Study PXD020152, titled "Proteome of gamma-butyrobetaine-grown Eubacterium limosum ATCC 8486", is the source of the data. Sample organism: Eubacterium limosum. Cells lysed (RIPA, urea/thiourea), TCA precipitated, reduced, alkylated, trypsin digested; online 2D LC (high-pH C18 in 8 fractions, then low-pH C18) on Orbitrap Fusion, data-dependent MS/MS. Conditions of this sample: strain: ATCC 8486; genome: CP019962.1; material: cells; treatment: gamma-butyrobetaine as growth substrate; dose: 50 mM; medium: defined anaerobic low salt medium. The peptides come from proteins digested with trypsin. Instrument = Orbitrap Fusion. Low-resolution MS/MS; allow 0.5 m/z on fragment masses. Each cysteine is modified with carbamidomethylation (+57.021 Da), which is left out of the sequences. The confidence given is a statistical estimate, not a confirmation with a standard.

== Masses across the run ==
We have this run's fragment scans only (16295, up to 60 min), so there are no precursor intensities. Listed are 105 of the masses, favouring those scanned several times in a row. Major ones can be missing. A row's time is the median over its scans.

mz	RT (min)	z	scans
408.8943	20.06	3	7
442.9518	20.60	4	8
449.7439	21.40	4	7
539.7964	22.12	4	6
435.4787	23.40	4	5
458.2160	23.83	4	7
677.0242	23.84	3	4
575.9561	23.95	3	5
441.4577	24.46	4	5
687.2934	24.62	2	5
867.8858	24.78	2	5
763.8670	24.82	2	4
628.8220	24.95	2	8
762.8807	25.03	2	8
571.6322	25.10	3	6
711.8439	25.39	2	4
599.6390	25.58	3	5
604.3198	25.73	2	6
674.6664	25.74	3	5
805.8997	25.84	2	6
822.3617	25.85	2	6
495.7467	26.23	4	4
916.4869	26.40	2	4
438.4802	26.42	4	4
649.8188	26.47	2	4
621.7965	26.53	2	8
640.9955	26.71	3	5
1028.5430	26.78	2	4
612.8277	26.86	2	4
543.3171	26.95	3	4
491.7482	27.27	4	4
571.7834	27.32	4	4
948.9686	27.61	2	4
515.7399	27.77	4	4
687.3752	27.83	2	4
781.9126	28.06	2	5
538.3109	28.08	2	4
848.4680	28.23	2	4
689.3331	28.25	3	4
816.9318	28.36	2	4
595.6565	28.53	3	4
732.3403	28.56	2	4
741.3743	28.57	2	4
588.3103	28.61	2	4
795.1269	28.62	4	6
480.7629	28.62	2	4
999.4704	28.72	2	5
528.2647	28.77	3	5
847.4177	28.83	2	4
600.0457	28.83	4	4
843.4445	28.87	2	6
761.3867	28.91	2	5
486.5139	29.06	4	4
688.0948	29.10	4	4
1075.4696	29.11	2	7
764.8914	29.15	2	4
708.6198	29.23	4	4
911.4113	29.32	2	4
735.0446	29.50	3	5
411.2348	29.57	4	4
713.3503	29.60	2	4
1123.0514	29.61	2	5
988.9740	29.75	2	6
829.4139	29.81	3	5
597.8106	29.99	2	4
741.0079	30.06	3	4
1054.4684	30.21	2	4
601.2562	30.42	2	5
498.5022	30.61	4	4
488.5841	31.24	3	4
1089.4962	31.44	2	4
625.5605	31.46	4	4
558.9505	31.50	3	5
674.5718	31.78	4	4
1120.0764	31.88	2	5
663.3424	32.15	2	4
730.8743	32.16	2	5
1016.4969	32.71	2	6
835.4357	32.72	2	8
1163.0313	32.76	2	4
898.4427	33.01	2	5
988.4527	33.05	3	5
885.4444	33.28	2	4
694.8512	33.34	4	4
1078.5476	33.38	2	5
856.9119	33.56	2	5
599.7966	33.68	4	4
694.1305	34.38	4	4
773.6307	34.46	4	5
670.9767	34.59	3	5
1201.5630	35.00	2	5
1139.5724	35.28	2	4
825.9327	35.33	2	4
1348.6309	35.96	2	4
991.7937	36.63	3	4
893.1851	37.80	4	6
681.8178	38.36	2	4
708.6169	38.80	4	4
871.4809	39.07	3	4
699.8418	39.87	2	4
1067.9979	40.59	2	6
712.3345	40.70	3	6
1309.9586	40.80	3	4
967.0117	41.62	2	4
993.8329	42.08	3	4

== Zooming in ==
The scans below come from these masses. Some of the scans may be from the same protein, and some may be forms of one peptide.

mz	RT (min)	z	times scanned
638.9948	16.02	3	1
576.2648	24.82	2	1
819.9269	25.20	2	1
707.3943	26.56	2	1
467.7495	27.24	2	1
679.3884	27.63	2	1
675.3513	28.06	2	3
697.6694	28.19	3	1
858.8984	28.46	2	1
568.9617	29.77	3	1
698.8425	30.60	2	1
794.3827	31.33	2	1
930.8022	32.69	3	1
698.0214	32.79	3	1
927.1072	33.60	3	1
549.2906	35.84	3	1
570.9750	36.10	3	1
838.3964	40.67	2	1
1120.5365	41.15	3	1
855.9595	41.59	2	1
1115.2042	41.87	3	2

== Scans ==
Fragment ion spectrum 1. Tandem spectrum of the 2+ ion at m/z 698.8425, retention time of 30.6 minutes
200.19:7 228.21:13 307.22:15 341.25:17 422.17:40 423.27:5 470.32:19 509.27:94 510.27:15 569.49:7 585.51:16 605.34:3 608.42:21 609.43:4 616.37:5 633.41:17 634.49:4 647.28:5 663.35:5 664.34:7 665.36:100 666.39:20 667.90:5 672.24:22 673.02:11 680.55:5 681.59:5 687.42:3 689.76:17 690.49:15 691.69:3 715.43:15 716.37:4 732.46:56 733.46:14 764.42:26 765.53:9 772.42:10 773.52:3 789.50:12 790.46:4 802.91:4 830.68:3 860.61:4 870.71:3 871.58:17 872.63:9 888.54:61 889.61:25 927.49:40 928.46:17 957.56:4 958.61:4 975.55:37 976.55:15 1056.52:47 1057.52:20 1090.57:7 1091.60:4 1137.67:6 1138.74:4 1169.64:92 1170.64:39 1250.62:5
Fragment annotation:
* 307.22 = y2
* 422.17 = y3
* 509.27 = y4
* 608.42 = y5
* 665.36 = y6
* 764.42 = y7
* 927.49 = y8
* 1056.52 = y9
* 1169.64 = y10
* 585.51 = y10 2+
* 228.21 = b2
* 341.25 = b3
* 470.32 = b4
* 633.41 = b5
* 732.46 = b6
* 789.50 = b7
* 888.54 = b8
* 975.55 = b9
* 1090.57 = b10
* 1250.62 = b11
* 647.28 = y6-H2O
* 616.37 = b5-NH3
* 715.43 = b6-NH3
* 772.42 = b7-NH3
* 871.58 = b8-NH3
* 957.56 = b9-H2O
* 958.61 = b9-NH3
* 200.19 = a2
* 605.34 = a5
* 860.61 = a8
* 689.76 = precursor-H2O 2+
* 423.27 = y3 isotope
* 510.27 = y4 isotope
* 609.43 = y5 isotope
* 634.49 = b5 isotope
* 666.39 = y6 isotope
* 716.37 = b6-NH3 isotope
* 733.46 = b6 isotope
* 765.53 = y7 isotope
* 773.52 = b7-NH3 isotope
* 790.46 = b7 isotope
* 872.63 = b8-NH3 isotope
* 889.61 = b8 isotope
* 928.46 = y8 isotope
* 976.55 = b9 isotope
* 1057.52 = y9 isotope
* 1091.60 = b10 isotope
* 1170.64 = y10 isotope
Rank 1: NILEYVGVSDCK, almost certain, 99%
Source protein: Aspartyl/glutamyl-tRNA(Asn/Gln) amidotransferase subunit B (gatB, A0AAC9QV56)

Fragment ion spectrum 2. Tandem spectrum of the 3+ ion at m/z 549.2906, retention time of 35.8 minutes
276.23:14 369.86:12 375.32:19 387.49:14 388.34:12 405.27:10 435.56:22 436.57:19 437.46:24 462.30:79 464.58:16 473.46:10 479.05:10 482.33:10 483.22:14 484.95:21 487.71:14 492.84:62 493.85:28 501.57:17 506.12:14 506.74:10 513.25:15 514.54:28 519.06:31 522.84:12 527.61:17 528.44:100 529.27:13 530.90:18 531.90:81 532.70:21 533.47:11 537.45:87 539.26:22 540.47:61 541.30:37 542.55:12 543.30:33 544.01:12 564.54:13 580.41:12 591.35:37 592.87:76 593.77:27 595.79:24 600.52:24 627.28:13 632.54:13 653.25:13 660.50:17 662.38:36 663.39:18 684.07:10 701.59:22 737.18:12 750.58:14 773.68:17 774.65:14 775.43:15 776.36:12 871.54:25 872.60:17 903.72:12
Fragment annotation:
* 276.23 = y2
* 405.27 = y3
* 462.30 = y4
* 591.35 = y5
* 662.38 = y6
* 775.43 = y7
* 473.46 = y9 2+
* 871.54 = b10
* 492.84 = b11 2+
* 528.44 = b12 2+
* 592.87 = b13 2+
* 543.30 = precursor-H2O 3+
* 663.39 = y6 isotope
* 872.60 = b10 isotope
Rank 1: AGAAM(ox)VIAGLIAEGETR, highly likely, 90%
Source protein: UDP-N-acetylglucosamine 1-carboxyvinyltransferase (murA, A0AAC9QS47)

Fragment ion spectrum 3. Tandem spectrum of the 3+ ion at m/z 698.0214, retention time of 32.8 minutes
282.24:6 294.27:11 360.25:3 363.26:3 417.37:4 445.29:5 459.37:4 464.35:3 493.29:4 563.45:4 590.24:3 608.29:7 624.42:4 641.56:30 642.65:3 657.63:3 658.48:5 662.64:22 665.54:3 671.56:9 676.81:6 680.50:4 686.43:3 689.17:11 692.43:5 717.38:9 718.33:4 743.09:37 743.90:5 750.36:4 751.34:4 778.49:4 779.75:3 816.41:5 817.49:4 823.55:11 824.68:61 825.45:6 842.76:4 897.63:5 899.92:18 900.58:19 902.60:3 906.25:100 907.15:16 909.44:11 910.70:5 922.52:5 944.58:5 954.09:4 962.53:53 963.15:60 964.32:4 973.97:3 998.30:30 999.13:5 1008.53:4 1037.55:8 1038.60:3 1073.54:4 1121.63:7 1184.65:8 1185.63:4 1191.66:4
Fragment annotation:
* 294.27 = y2
* 717.38 = y6
* 816.41 = y7
* 944.58 = y8
* 1073.54 = y9
* 743.09 = y14 2+
* 824.68 = y15 2+
* 906.25 = y16 2+
* 962.53 = y17 2+
* 998.30 = y18 2+
* 282.24 = b3
* 445.29 = b4
* 608.29 = b5
* 778.49 = b7
* 899.92 = b17 2+
* 718.33 = y6 isotope
Rank 1: PAIYYGIGAIEQVGNHDFK, almost certain, 99%
Source protein: Butanol dehydrogenase (B2M23_02350, A0AAC9QRL0)

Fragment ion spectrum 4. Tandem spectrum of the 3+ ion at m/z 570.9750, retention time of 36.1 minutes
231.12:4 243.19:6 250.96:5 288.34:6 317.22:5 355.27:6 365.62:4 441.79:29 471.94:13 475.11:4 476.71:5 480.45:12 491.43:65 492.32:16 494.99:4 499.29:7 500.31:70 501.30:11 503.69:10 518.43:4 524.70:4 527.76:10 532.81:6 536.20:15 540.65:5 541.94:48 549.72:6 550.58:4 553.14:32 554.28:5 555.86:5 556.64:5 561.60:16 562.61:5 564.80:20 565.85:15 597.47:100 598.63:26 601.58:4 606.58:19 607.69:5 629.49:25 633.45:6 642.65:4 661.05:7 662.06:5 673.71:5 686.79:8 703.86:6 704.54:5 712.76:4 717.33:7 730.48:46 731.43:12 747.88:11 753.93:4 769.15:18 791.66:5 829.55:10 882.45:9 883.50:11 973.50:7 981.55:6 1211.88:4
Fragment annotation:
* 288.34 = y2
* 500.31 = y4
* 629.49 = y5
* 730.48 = y6
* 829.55 = y7
* 471.94 = y8 2+
* 536.20 = y9 2+
* 747.88 = y13 2+
* 317.22 = b3
* 882.45 = b8
* 441.79 = b8 2+
* 981.55 = b9
* 491.43 = b9 2+
* 541.94 = b10 2+
* 1211.88 = b11
* 606.58 = b11 2+
* 769.15 = b14 2+
* 597.47 = b11-H2O 2+
* 501.30 = y4 isotope
* 731.43 = y6 isotope
Rank 1: CGVPLIEIVTEPDIR, almost certain, 99%
Source protein: Aspartyl/glutamyl-tRNA(Asn/Gln) amidotransferase subunit B (gatB, A0AAC9QV56)

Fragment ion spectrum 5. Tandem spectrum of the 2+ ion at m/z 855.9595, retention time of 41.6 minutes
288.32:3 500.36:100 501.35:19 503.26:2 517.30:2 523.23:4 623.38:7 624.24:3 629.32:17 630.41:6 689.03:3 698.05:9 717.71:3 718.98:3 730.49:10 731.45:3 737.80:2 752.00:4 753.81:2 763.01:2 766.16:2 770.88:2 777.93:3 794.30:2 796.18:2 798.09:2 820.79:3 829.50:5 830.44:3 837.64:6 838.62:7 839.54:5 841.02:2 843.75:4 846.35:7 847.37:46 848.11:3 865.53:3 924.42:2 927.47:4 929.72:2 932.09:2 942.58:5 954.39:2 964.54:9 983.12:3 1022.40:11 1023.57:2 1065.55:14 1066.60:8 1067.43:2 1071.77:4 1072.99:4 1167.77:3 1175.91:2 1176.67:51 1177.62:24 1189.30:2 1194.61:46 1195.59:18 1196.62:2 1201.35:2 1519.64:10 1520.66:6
Same neutral mass as scan 4, in a different charge state, but 5 min later. Recurring here: that scan's y2, y4, y5, y6 and y7.
Fragment annotation:
* 288.32 = y2
* 500.36 = y4
* 629.32 = y5
* 730.49 = y6
* 829.50 = y7
* 942.58 = y8
* 1071.77 = y9
* 698.05 = y12 2+
* 1167.77 = y10-NH3
* 623.38 = b6-NH3
* 865.53 = b8-NH3
* 964.54 = b9-NH3
* 847.37 = precursor-H2O 2+
* 501.35 = y4 isotope
* 624.24 = b6-NH3 isotope
* 630.41 = y5 isotope
* 731.45 = y6 isotope
* 830.44 = y7 isotope
Rank 1: CGVPLIEIVTEPDIR, almost certain, 99%
Source protein: Aspartyl/glutamyl-tRNA(Asn/Gln) amidotransferase subunit B (gatB, A0AAC9QV56)

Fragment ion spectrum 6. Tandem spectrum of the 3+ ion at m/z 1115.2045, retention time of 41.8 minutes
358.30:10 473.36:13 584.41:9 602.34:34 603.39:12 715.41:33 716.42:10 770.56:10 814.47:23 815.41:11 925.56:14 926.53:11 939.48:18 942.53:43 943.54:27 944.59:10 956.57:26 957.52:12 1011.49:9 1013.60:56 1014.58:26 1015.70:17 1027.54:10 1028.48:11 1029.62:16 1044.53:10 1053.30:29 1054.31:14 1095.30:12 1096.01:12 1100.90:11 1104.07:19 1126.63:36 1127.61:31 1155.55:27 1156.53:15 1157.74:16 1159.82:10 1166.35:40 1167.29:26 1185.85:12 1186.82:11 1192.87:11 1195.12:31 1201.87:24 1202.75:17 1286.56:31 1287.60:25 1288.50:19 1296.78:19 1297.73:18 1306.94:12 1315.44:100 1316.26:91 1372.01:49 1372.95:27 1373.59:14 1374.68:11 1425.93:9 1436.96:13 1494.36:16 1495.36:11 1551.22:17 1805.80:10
Fragment annotation:
* 358.30 = y3
* 473.36 = y4
* 602.34 = y5
* 715.41 = y6
* 814.47 = y7
* 942.53 = y8
* 1013.60 = y9
* 1126.63 = y10
* 1296.78 = y12
* 1425.93 = y13
* 1029.62 = y19 2+
* 1095.30 = y20 2+
* 956.57 = b8
* 1027.54 = b9
* 1155.55 = b10
* 1286.56 = b11
* 1373.59 = b12
* 1805.80 = b16
* 1053.30 = b19 2+
* 1166.35 = b21 2+
* 1201.87 = b22 2+
* 1315.44 = b24 2+
* 1372.01 = b25 2+
* 1551.22 = b28 2+
* 925.56 = y8-NH3
* 1185.85 = y22-H2O 2+
* 939.48 = b8-NH3
* 603.39 = y5 isotope
* 716.42 = y6 isotope
* 815.41 = y7 isotope
* 943.54 = y8 isotope
* 957.52 = b8 isotope
* 1014.58 = y9 isotope
* 1127.61 = y10 isotope
* 1156.53 = b10 isotope
* 1297.73 = y12 isotope
* 1374.68 = b12 isotope
Rank 1: AIVEENNWAQMSDTSELEGIIAQVIEDNPK, almost certain, 99%
Source protein: Aspartyl/glutamyl-tRNA(Asn/Gln) amidotransferase subunit B (gatB, A0AAC9QV56)

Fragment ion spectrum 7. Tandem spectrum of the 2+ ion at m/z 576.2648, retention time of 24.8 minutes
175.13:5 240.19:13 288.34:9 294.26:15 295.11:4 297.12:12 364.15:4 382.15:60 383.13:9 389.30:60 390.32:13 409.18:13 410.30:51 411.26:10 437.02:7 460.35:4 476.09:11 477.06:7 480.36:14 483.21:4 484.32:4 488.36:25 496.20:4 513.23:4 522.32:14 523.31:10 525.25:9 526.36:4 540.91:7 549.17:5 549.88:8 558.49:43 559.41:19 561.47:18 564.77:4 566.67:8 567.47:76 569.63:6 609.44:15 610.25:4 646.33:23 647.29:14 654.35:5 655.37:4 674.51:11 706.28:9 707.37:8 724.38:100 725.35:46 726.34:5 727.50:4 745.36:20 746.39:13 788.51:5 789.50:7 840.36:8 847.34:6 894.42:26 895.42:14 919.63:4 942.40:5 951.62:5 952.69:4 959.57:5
Fragment annotation:
* 294.26 = y2
* 409.18 = y3
* 480.36 = y4
* 609.44 = y5
* 724.38 = y6
* 894.42 = y8
* 706.28 = y6-H2O
* 240.19 = b2-H2O
* 297.12 = b3-H2O
* 410.30 = b4-H2O
* 525.25 = b5-H2O
* 654.35 = b6-H2O
* 840.36 = b8-H2O
* 567.47 = precursor-H2O 2+
* 610.25 = y5 isotope
* 725.35 = y6 isotope
* 895.42 = y8 isotope
Rank 1: EQGIDEADFK, almost certain, 99%
Source protein: Butanol dehydrogenase (B2M23_02350, A0AAC9QRL0)

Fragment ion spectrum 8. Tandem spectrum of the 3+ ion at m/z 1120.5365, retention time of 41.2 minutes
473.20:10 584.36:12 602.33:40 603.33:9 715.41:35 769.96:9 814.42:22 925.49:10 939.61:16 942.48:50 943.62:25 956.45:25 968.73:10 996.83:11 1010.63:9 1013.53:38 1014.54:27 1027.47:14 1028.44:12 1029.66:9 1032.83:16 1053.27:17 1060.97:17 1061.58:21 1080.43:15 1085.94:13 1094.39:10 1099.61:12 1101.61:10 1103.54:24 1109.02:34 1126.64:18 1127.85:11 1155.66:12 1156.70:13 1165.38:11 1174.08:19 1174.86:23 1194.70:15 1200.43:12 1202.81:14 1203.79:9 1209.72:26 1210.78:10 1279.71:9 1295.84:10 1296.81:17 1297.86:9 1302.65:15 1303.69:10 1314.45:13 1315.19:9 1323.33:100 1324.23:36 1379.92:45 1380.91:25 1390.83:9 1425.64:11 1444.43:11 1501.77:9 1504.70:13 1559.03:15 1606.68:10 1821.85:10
Relative to scan 6, this peptide measures about 16.00 Da heavier. The peaks in common include scan 6's y5, y6, y7, y8, y9, y10, y12 and y13. Shifted by that mass, divided by the ion's charge: scan 6's b11 to 1302.65, b16 to 1821.85, b19 2+ to 1060.97, b21 2+ to 1174.08, b22 2+ to 1209.72.
Fragment annotation:
* 473.20 = y4
* 602.33 = y5
* 715.41 = y6
* 814.42 = y7
* 942.48 = y8
* 1013.53 = y9
* 1126.64 = y10
* 1296.81 = y12
* 1425.64 = y13
* 769.96 = y14 2+
* 1202.81 = y22 2+
* 1295.84 = y23 2+
* 956.45 = b8
* 1027.47 = b9
* 1155.66 = b10
* 1302.65 = b11
* 1504.70 = b13
* 1821.85 = b16
* 1060.97 = b19 2+
* 1174.08 = b21 2+
* 1209.72 = b22 2+
* 1323.33 = b24 2+
* 1379.92 = b25 2+
* 1444.43 = b26 2+
* 1501.77 = b27 2+
* 1559.03 = b28 2+
* 584.36 = y5-H2O
* 925.49 = y8-NH3
* 1279.71 = y12-NH3
* 603.33 = y5 isotope
* 943.62 = y8 isotope
* 1014.54 = y9 isotope
* 1297.86 = y12 isotope
* 1303.69 = b11 isotope
Rank 1: AIVEENNWAQM(ox)SDTSELEGIIAQVIEDNPK, almost certain, 99%
Source protein: Aspartyl/glutamyl-tRNA(Asn/Gln) amidotransferase subunit B (gatB, A0AAC9QV56)

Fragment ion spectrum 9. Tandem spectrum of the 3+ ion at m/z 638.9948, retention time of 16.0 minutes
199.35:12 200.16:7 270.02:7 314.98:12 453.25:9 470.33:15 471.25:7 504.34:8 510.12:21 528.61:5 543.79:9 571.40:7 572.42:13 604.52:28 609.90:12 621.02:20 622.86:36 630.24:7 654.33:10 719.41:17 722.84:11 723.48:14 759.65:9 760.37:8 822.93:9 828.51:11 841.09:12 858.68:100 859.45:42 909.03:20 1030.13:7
Fragment annotation: none made
Rank 1: no confident match

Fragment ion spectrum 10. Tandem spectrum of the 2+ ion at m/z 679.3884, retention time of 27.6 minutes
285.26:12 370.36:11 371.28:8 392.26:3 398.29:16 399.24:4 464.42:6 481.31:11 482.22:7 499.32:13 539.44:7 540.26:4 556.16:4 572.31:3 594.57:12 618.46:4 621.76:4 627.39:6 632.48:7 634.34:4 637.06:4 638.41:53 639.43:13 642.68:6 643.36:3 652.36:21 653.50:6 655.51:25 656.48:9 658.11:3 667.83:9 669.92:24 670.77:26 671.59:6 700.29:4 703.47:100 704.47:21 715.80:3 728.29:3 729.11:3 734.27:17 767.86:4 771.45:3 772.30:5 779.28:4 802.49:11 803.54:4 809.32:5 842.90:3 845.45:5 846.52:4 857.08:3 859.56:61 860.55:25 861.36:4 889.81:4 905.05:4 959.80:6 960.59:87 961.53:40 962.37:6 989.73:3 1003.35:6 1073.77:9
Fragment annotation:
* 392.26 = y4
* 703.47 = y7
* 802.49 = y8
* 859.56 = y9
* 960.59 = y10
* 1073.77 = y11
* 594.57 = y12 2+
* 285.26 = b3
* 398.29 = b4
* 499.32 = b5
* 655.51 = b7
* 481.31 = b5-H2O
* 539.44 = b6-NH3
* 638.41 = b7-NH3
* 370.36 = a4
* 670.77 = precursor-H2O 2+
* 399.24 = b4 isotope
* 639.43 = b7-NH3 isotope
* 656.48 = b7 isotope
* 704.47 = y7 isotope
* 803.54 = y8 isotope
* 860.55 = y9 isotope
* 961.53 = y10 isotope
Rank 1: VANITGVPTLSGTK, almost certain, 99%
Source protein: UDP-N-acetylglucosamine 1-carboxyvinyltransferase (murA, A0AAC9QS47)

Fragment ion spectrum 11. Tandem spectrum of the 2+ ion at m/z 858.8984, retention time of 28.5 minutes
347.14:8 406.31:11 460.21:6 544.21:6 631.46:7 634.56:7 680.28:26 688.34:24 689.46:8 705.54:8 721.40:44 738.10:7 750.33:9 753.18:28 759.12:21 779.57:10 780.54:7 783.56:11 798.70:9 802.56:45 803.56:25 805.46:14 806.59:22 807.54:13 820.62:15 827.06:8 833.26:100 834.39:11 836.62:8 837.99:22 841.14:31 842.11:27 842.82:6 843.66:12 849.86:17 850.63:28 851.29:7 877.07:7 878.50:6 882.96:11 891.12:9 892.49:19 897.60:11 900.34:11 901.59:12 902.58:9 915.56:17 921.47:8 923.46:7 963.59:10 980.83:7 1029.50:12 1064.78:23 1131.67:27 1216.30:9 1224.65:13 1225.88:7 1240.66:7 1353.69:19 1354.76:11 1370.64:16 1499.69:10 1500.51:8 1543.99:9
Fragment annotation:
* 347.14 = y3
* 460.21 = y4
* 631.46 = y6
* 688.34 = y7
* 802.56 = y8
* 901.59 = y9
* 1064.78 = y10
* 1224.65 = y11
* 1353.69 = y12
* 759.12 = y13 2+
* 915.56 = b7
* 1029.50 = b8
* 1370.64 = b12
* 1499.69 = b13
* 897.60 = b7-H2O
* 1240.66 = b11-NH3
* 849.86 = precursor-H2O 2+
* 689.46 = y7 isotope
* 803.56 = y8 isotope
* 1354.76 = y12 isotope
* 1500.51 = b13 isotope
Rank 1: SLYECYVNGGNLEAK, almost certain, 99%
Source protein: Butanol dehydrogenase (B2M23_02350, A0AAC9QRL0)

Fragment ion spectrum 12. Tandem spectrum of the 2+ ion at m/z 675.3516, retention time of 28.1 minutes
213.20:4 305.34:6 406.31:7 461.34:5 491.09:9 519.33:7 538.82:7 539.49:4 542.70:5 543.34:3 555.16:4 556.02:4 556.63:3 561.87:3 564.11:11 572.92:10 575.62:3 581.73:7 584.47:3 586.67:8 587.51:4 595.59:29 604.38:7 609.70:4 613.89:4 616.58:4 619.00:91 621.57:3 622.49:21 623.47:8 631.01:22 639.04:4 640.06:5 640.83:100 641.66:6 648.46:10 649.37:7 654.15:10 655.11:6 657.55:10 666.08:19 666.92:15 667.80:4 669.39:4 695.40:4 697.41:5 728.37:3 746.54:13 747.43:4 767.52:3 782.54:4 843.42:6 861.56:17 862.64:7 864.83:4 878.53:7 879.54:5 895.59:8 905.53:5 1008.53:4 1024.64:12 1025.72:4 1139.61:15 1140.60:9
Fragment annotation:
* 305.34 = y3
* 406.31 = y4
* 519.33 = y5
* 746.54 = y8
* 861.56 = y9
* 1024.64 = y10
* 1139.61 = y11
* 619.00 = y12 2+
* 604.38 = b5
* 461.34 = a4
* 747.43 = y8 isotope
* 862.64 = y9 isotope
* 1025.72 = y10 isotope
* 1140.60 = y11 isotope
Rank 1: LPDYDAGVLTASK, almost certain, 99%
Source protein: Aspartyl/glutamyl-tRNA(Asn/Gln) amidotransferase subunit B (gatB, A0AAC9QV56)

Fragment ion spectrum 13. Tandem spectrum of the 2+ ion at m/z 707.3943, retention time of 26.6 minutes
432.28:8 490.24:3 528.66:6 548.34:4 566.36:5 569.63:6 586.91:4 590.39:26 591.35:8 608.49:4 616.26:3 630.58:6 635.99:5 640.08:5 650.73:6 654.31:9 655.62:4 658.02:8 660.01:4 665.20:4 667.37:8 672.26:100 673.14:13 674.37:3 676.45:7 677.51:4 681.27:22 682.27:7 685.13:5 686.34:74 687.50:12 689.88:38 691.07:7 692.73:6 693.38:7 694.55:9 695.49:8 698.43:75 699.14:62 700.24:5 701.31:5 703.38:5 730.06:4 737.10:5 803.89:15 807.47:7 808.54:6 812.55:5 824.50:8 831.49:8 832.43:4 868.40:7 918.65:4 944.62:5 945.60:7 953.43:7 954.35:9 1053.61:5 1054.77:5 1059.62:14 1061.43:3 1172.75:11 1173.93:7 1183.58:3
Fragment annotation:
* 432.28 = y4
* 590.39 = y6
* 703.38 = y7
* 831.49 = y8
* 945.60 = y9
* 1059.62 = y10
* 1172.75 = y11
* 586.91 = y11 2+
* 824.50 = b7
* 566.36 = b5-NH3
* 693.38 = b6-H2O
* 694.55 = b6-NH3
* 807.47 = b7-NH3
* 698.43 = precursor-H2O 2+
* 591.35 = y6 isotope
* 832.43 = y8 isotope
* 1173.93 = y11 isotope
Rank 1: QIINNQLGTGSLR, almost certain, 99%
Source protein: Hydroxyethylthiazole kinase (thiM, A0AAC9W2L9)

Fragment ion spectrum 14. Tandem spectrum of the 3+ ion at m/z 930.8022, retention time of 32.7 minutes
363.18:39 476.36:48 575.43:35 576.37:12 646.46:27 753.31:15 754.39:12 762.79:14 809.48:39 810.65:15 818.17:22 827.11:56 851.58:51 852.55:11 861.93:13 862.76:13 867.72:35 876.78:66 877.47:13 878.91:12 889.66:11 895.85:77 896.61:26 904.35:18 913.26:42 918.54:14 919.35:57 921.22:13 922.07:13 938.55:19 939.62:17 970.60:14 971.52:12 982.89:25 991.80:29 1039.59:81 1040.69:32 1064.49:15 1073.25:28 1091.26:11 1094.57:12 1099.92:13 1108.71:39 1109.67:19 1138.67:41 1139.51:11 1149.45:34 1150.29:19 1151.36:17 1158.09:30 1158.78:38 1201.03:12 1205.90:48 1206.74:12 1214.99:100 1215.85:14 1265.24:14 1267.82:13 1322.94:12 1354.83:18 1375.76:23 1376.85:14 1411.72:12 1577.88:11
Fragment annotation:
* 363.18 = y3
* 476.36 = y4
* 575.43 = y5
* 646.46 = y6
* 809.48 = y7
* 938.55 = y8
* 1039.59 = y9
* 1138.67 = y10
* 1267.82 = y11
* 1354.83 = y12
* 1411.72 = y13
* 970.60 = y19 2+
* 851.58 = b7
* 762.79 = b15 2+
* 827.11 = b16 2+
* 876.78 = b17 2+
* 991.80 = b19 2+
* 1073.25 = b20 2+
* 1108.71 = b21 2+
* 1158.09 = b22 2+
* 1214.99 = b23 2+
* 1265.24 = b24 2+
* 818.17 = b16-H2O 2+
* 867.72 = b17-H2O 2+
* 1205.90 = b23-H2O 2+
* 1322.94 = b25 2+ or y25-H2O 2+
* 576.37 = y5 isotope
* 810.65 = y7 isotope
* 852.55 = b7 isotope
* 1040.69 = y9 isotope
* 1139.51 = y10 isotope
Rank 1: KPYFIAMPTTAGTGSEVTEYAVITDK, almost certain, 99%
Source protein: Butanol dehydrogenase (B2M23_02350, A0AAC9QRL0)

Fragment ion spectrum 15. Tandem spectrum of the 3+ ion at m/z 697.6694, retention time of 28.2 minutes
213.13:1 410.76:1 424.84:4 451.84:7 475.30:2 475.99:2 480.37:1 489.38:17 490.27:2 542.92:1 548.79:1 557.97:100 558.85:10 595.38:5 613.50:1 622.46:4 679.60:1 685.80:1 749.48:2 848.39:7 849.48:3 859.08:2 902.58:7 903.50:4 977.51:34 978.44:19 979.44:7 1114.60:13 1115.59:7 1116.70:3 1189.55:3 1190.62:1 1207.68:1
Fragment annotation:
* 902.58 = y8
* 451.84 = y8 2+
* 1114.60 = y10
* 557.97 = y10 2+
* 622.46 = y11 2+
* 749.48 = b6
* 848.39 = b7
* 424.84 = b7 2+
* 977.51 = b8
* 489.38 = b8 2+
* 1189.55 = b10
* 595.38 = b10 2+
* 849.48 = b7 isotope
* 903.50 = y8 isotope
* 978.44 = b8 isotope
* 1115.59 = y10 isotope
* 1190.62 = b10 isotope
Rank 1: YHVFSDVEPDPSTEIVEK, highly likely, 90%
Source protein: Butanol dehydrogenase (B2M23_02350, A0AAC9QRL0)

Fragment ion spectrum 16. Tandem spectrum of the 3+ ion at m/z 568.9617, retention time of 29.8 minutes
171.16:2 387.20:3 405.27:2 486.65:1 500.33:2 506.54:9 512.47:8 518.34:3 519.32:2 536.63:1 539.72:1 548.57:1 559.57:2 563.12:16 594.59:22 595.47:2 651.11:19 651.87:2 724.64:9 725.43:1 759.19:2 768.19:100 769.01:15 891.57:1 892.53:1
Fragment annotation: none made
Rank 1: none found

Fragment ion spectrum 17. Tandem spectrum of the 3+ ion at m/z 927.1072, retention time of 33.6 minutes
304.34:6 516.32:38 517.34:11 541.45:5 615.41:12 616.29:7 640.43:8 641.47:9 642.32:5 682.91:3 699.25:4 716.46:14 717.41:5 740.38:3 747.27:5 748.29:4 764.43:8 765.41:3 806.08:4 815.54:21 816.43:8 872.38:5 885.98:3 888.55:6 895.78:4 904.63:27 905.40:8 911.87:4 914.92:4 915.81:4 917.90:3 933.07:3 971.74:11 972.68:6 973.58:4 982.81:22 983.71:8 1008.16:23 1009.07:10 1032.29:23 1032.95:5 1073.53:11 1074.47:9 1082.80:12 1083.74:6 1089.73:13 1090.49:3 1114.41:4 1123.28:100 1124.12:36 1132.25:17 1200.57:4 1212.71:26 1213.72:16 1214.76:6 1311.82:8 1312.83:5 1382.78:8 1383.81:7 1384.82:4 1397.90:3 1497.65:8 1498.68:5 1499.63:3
Fragment annotation: none made
Rank 1: unknown

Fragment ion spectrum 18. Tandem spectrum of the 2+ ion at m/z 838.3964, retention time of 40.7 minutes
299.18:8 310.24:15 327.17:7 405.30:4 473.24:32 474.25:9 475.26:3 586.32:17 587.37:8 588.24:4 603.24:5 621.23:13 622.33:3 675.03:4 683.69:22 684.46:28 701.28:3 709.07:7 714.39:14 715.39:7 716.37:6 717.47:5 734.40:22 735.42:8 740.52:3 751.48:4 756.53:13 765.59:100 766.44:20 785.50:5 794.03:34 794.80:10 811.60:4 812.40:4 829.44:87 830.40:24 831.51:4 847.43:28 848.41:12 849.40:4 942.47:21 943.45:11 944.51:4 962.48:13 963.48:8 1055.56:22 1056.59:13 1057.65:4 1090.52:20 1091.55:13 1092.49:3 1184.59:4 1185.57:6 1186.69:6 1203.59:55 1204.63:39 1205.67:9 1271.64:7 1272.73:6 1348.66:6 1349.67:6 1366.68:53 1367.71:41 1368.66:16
Fragment annotation:
* 310.24 = y3
* 473.24 = y4
* 586.32 = y5
* 714.39 = y6
* 942.47 = y8
* 1055.56 = y9
* 1184.59 = y10
* 1271.64 = y11
* 405.30 = b3
* 621.23 = b5
* 734.40 = b6
* 847.43 = b7
* 962.48 = b8
* 1090.52 = b9
* 1203.59 = b10
* 1366.68 = b11
* 812.40 = y7-NH3
* 603.24 = b5-H2O
* 1185.57 = b10-H2O
* 1348.66 = b11-H2O
* 1349.67 = b11-NH3
* 587.37 = y5 isotope
* 622.33 = b5 isotope
* 715.39 = y6 isotope
* 735.42 = b6 isotope
* 848.41 = b7 isotope
* 943.45 = y8 isotope
* 963.48 = b8 isotope
* 1056.59 = y9 isotope
* 1091.55 = b9 isotope
* 1204.63 = b10 isotope
* 1272.73 = y11 isotope
* 1367.71 = b11 isotope
Rank 1: EQFSELLDQIYYGA, almost certain, 99%
Source protein: Butanol dehydrogenase (B2M23_02350, A0AAC9QRL0)

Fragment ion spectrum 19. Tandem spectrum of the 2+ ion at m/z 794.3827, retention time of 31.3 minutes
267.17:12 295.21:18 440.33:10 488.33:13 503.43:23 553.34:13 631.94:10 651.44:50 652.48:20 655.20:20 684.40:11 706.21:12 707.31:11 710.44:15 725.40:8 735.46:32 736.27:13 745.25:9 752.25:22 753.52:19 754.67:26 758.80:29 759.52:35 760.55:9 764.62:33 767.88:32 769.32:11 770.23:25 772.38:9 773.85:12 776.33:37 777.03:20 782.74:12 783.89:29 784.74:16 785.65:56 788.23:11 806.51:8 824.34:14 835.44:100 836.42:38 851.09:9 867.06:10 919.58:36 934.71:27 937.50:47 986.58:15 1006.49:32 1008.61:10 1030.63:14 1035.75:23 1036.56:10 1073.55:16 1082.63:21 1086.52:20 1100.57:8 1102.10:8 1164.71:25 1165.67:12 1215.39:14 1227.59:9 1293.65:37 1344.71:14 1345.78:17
Fragment annotation:
* 488.33 = y4
* 651.44 = y5
* 764.62 = y6
* 835.44 = y7
* 934.71 = y8
* 1035.75 = y9
* 1164.71 = y10
* 1293.65 = y11
* 295.21 = b2
* 553.34 = b4
* 753.52 = b6
* 824.34 = b7
* 937.50 = b8
* 1100.57 = b9
* 1344.71 = b11
* 735.46 = b6-H2O
* 806.51 = b7-H2O
* 919.58 = b8-H2O
* 1082.63 = b9-H2O
* 267.17 = a2
* 785.65 = precursor-H2O 2+
* 652.48 = y5 isotope
* 736.27 = b6-H2O isotope
* 836.42 = y7 isotope
* 1036.56 = y9 isotope
* 1165.67 = y10 isotope
Rank 1: FFEETVALYDEPK, almost certain, 99%
Source protein: Aspartyl/glutamyl-tRNA(Asn/Gln) amidotransferase subunit B (gatB, A0AAC9QV56)

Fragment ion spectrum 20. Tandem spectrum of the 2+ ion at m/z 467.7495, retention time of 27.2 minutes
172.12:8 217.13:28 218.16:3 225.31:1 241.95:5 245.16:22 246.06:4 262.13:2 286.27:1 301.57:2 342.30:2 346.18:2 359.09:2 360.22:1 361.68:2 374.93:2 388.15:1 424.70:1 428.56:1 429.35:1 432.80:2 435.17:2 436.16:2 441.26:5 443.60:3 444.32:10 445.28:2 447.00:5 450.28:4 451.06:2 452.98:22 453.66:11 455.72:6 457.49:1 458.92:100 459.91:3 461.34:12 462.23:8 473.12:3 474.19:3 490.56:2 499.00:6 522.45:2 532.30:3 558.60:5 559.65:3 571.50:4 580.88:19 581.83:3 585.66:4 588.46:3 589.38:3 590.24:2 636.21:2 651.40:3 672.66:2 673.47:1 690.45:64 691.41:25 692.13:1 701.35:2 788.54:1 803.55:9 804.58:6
Fragment annotation:
* 589.38 = y5
* 690.45 = y6
* 803.55 = y7
* 245.16 = b2
* 346.18 = b3
* 461.34 = b4
* 571.50 = y5-H2O
* 217.13 = a2
* 458.92 = precursor-H2O 2+
* 691.41 = y6 isotope
* 804.58 = y7 isotope
Rank 1: MLTDVLDK, almost certain, 99%
Source protein: Butanol dehydrogenase (B2M23_02350, A0AAC9QRL0)

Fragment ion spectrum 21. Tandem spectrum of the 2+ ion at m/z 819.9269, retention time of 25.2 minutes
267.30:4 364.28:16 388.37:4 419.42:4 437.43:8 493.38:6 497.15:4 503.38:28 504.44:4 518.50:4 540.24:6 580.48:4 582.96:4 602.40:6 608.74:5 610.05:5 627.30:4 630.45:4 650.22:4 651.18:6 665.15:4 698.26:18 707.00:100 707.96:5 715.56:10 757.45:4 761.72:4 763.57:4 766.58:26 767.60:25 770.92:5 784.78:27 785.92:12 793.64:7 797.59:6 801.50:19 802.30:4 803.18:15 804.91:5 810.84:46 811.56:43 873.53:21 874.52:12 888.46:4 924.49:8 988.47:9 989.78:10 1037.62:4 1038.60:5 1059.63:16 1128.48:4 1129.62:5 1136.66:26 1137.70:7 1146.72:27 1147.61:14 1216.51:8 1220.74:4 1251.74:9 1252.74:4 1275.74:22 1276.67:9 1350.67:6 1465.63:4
Fragment annotation:
* 388.37 = y3
* 503.38 = y4
* 602.40 = y5
* 715.56 = y6
* 873.53 = y8
* 437.43 = y8 2+
* 988.47 = y9
* 1059.63 = y10
* 1146.72 = y11
* 1275.74 = y12
* 707.00 = y13 2+
* 763.57 = y14 2+
* 364.28 = b3
* 493.38 = b4
* 580.48 = b5
* 766.58 = b7
* 924.49 = b9
* 1037.62 = b10
* 1136.66 = b11
* 1251.74 = b12
* 1350.67 = b13
* 1129.62 = y11-NH3
* 810.84 = precursor-H2O 2+
* 504.44 = y4 isotope
* 874.52 = y8 isotope
* 1137.70 = b11 isotope
* 1147.61 = y11 isotope
* 1252.74 = b12 isotope
* 1276.67 = y12 isotope
Rank 1: LLHESADGTLVDVNR, almost certain, 99%
Source protein: Aspartyl/glutamyl-tRNA(Asn/Gln) amidotransferase subunit B (gatB, A0AAC9QV56)

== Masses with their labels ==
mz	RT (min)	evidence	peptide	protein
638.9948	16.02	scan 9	unlabelled	-
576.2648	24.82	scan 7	EQGIDEADFK	Butanol dehydrogenase (A0AAC9QRL0)
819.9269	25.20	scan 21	LLHESADGTLVDVNR	gatB
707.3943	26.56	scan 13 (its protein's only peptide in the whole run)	QIINNQLGTGSLR	thiM (rests on one peptide)
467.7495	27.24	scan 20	MLTDVLDK	Butanol dehydrogenase (A0AAC9QRL0)
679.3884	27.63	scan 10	VANITGVPTLSGTK	murA
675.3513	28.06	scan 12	LPDYDAGVLTASK	gatB
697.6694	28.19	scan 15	YHVFSDVEPDPSTEIVEK	Butanol dehydrogenase (A0AAC9QRL0)
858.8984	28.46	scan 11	SLYECYVNGGNLEAK	Butanol dehydrogenase (A0AAC9QRL0)
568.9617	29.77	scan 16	unlabelled	-
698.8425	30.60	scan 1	NILEYVGVSDCK	gatB
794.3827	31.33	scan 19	FFEETVALYDEPK	gatB
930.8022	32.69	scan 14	KPYFIAMPTTAGTGSEVTEYAVITDK	Butanol dehydrogenase (A0AAC9QRL0)
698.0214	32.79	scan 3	PAIYYGIGAIEQVGNHDFK	Butanol dehydrogenase (A0AAC9QRL0)
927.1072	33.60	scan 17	unlabelled	-
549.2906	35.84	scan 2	AGAAM(ox)VIAGLIAEGETR	murA
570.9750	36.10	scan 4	CGVPLIEIVTEPDIR	gatB
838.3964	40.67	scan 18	EQFSELLDQIYYGA	Butanol dehydrogenase (A0AAC9QRL0)
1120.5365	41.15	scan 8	AIVEENNWAQM(ox)SDTSELEGIIAQVIEDNPK	gatB
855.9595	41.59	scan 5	CGVPLIEIVTEPDIR	gatB
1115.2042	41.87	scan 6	AIVEENNWAQMSDTSELEGIIAQVIEDNPK	gatB

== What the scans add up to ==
- Scans 1, 4, 5, 6, 8, 12, 19 and 21: 6 peptides of Aspartyl/glutamyl-tRNA(Asn/Gln) amidotransferase subunit B (gatB, A0AAC9QV56). These scans cover residues 130-159, 173-184, 310-322, 327-339 and 403-432 of its 479 residues.
- Scans 2 and 10: 2 peptides of UDP-N-acetylglucosamine 1-carboxyvinyltransferase (murA, A0AAC9QS47). These scans cover residues 352-365 and 373-389 of its 425 residues.
- Scans 3, 7, 11, 14, 15, 18 and 20: 7 peptides of Butanol dehydrogenase (B2M23_02350, A0AAC9QRL0). These scans cover residues 14-32, 50-57, 62-79, 126-151, 222-236, 337-346 and 372-385 of its 385 residues.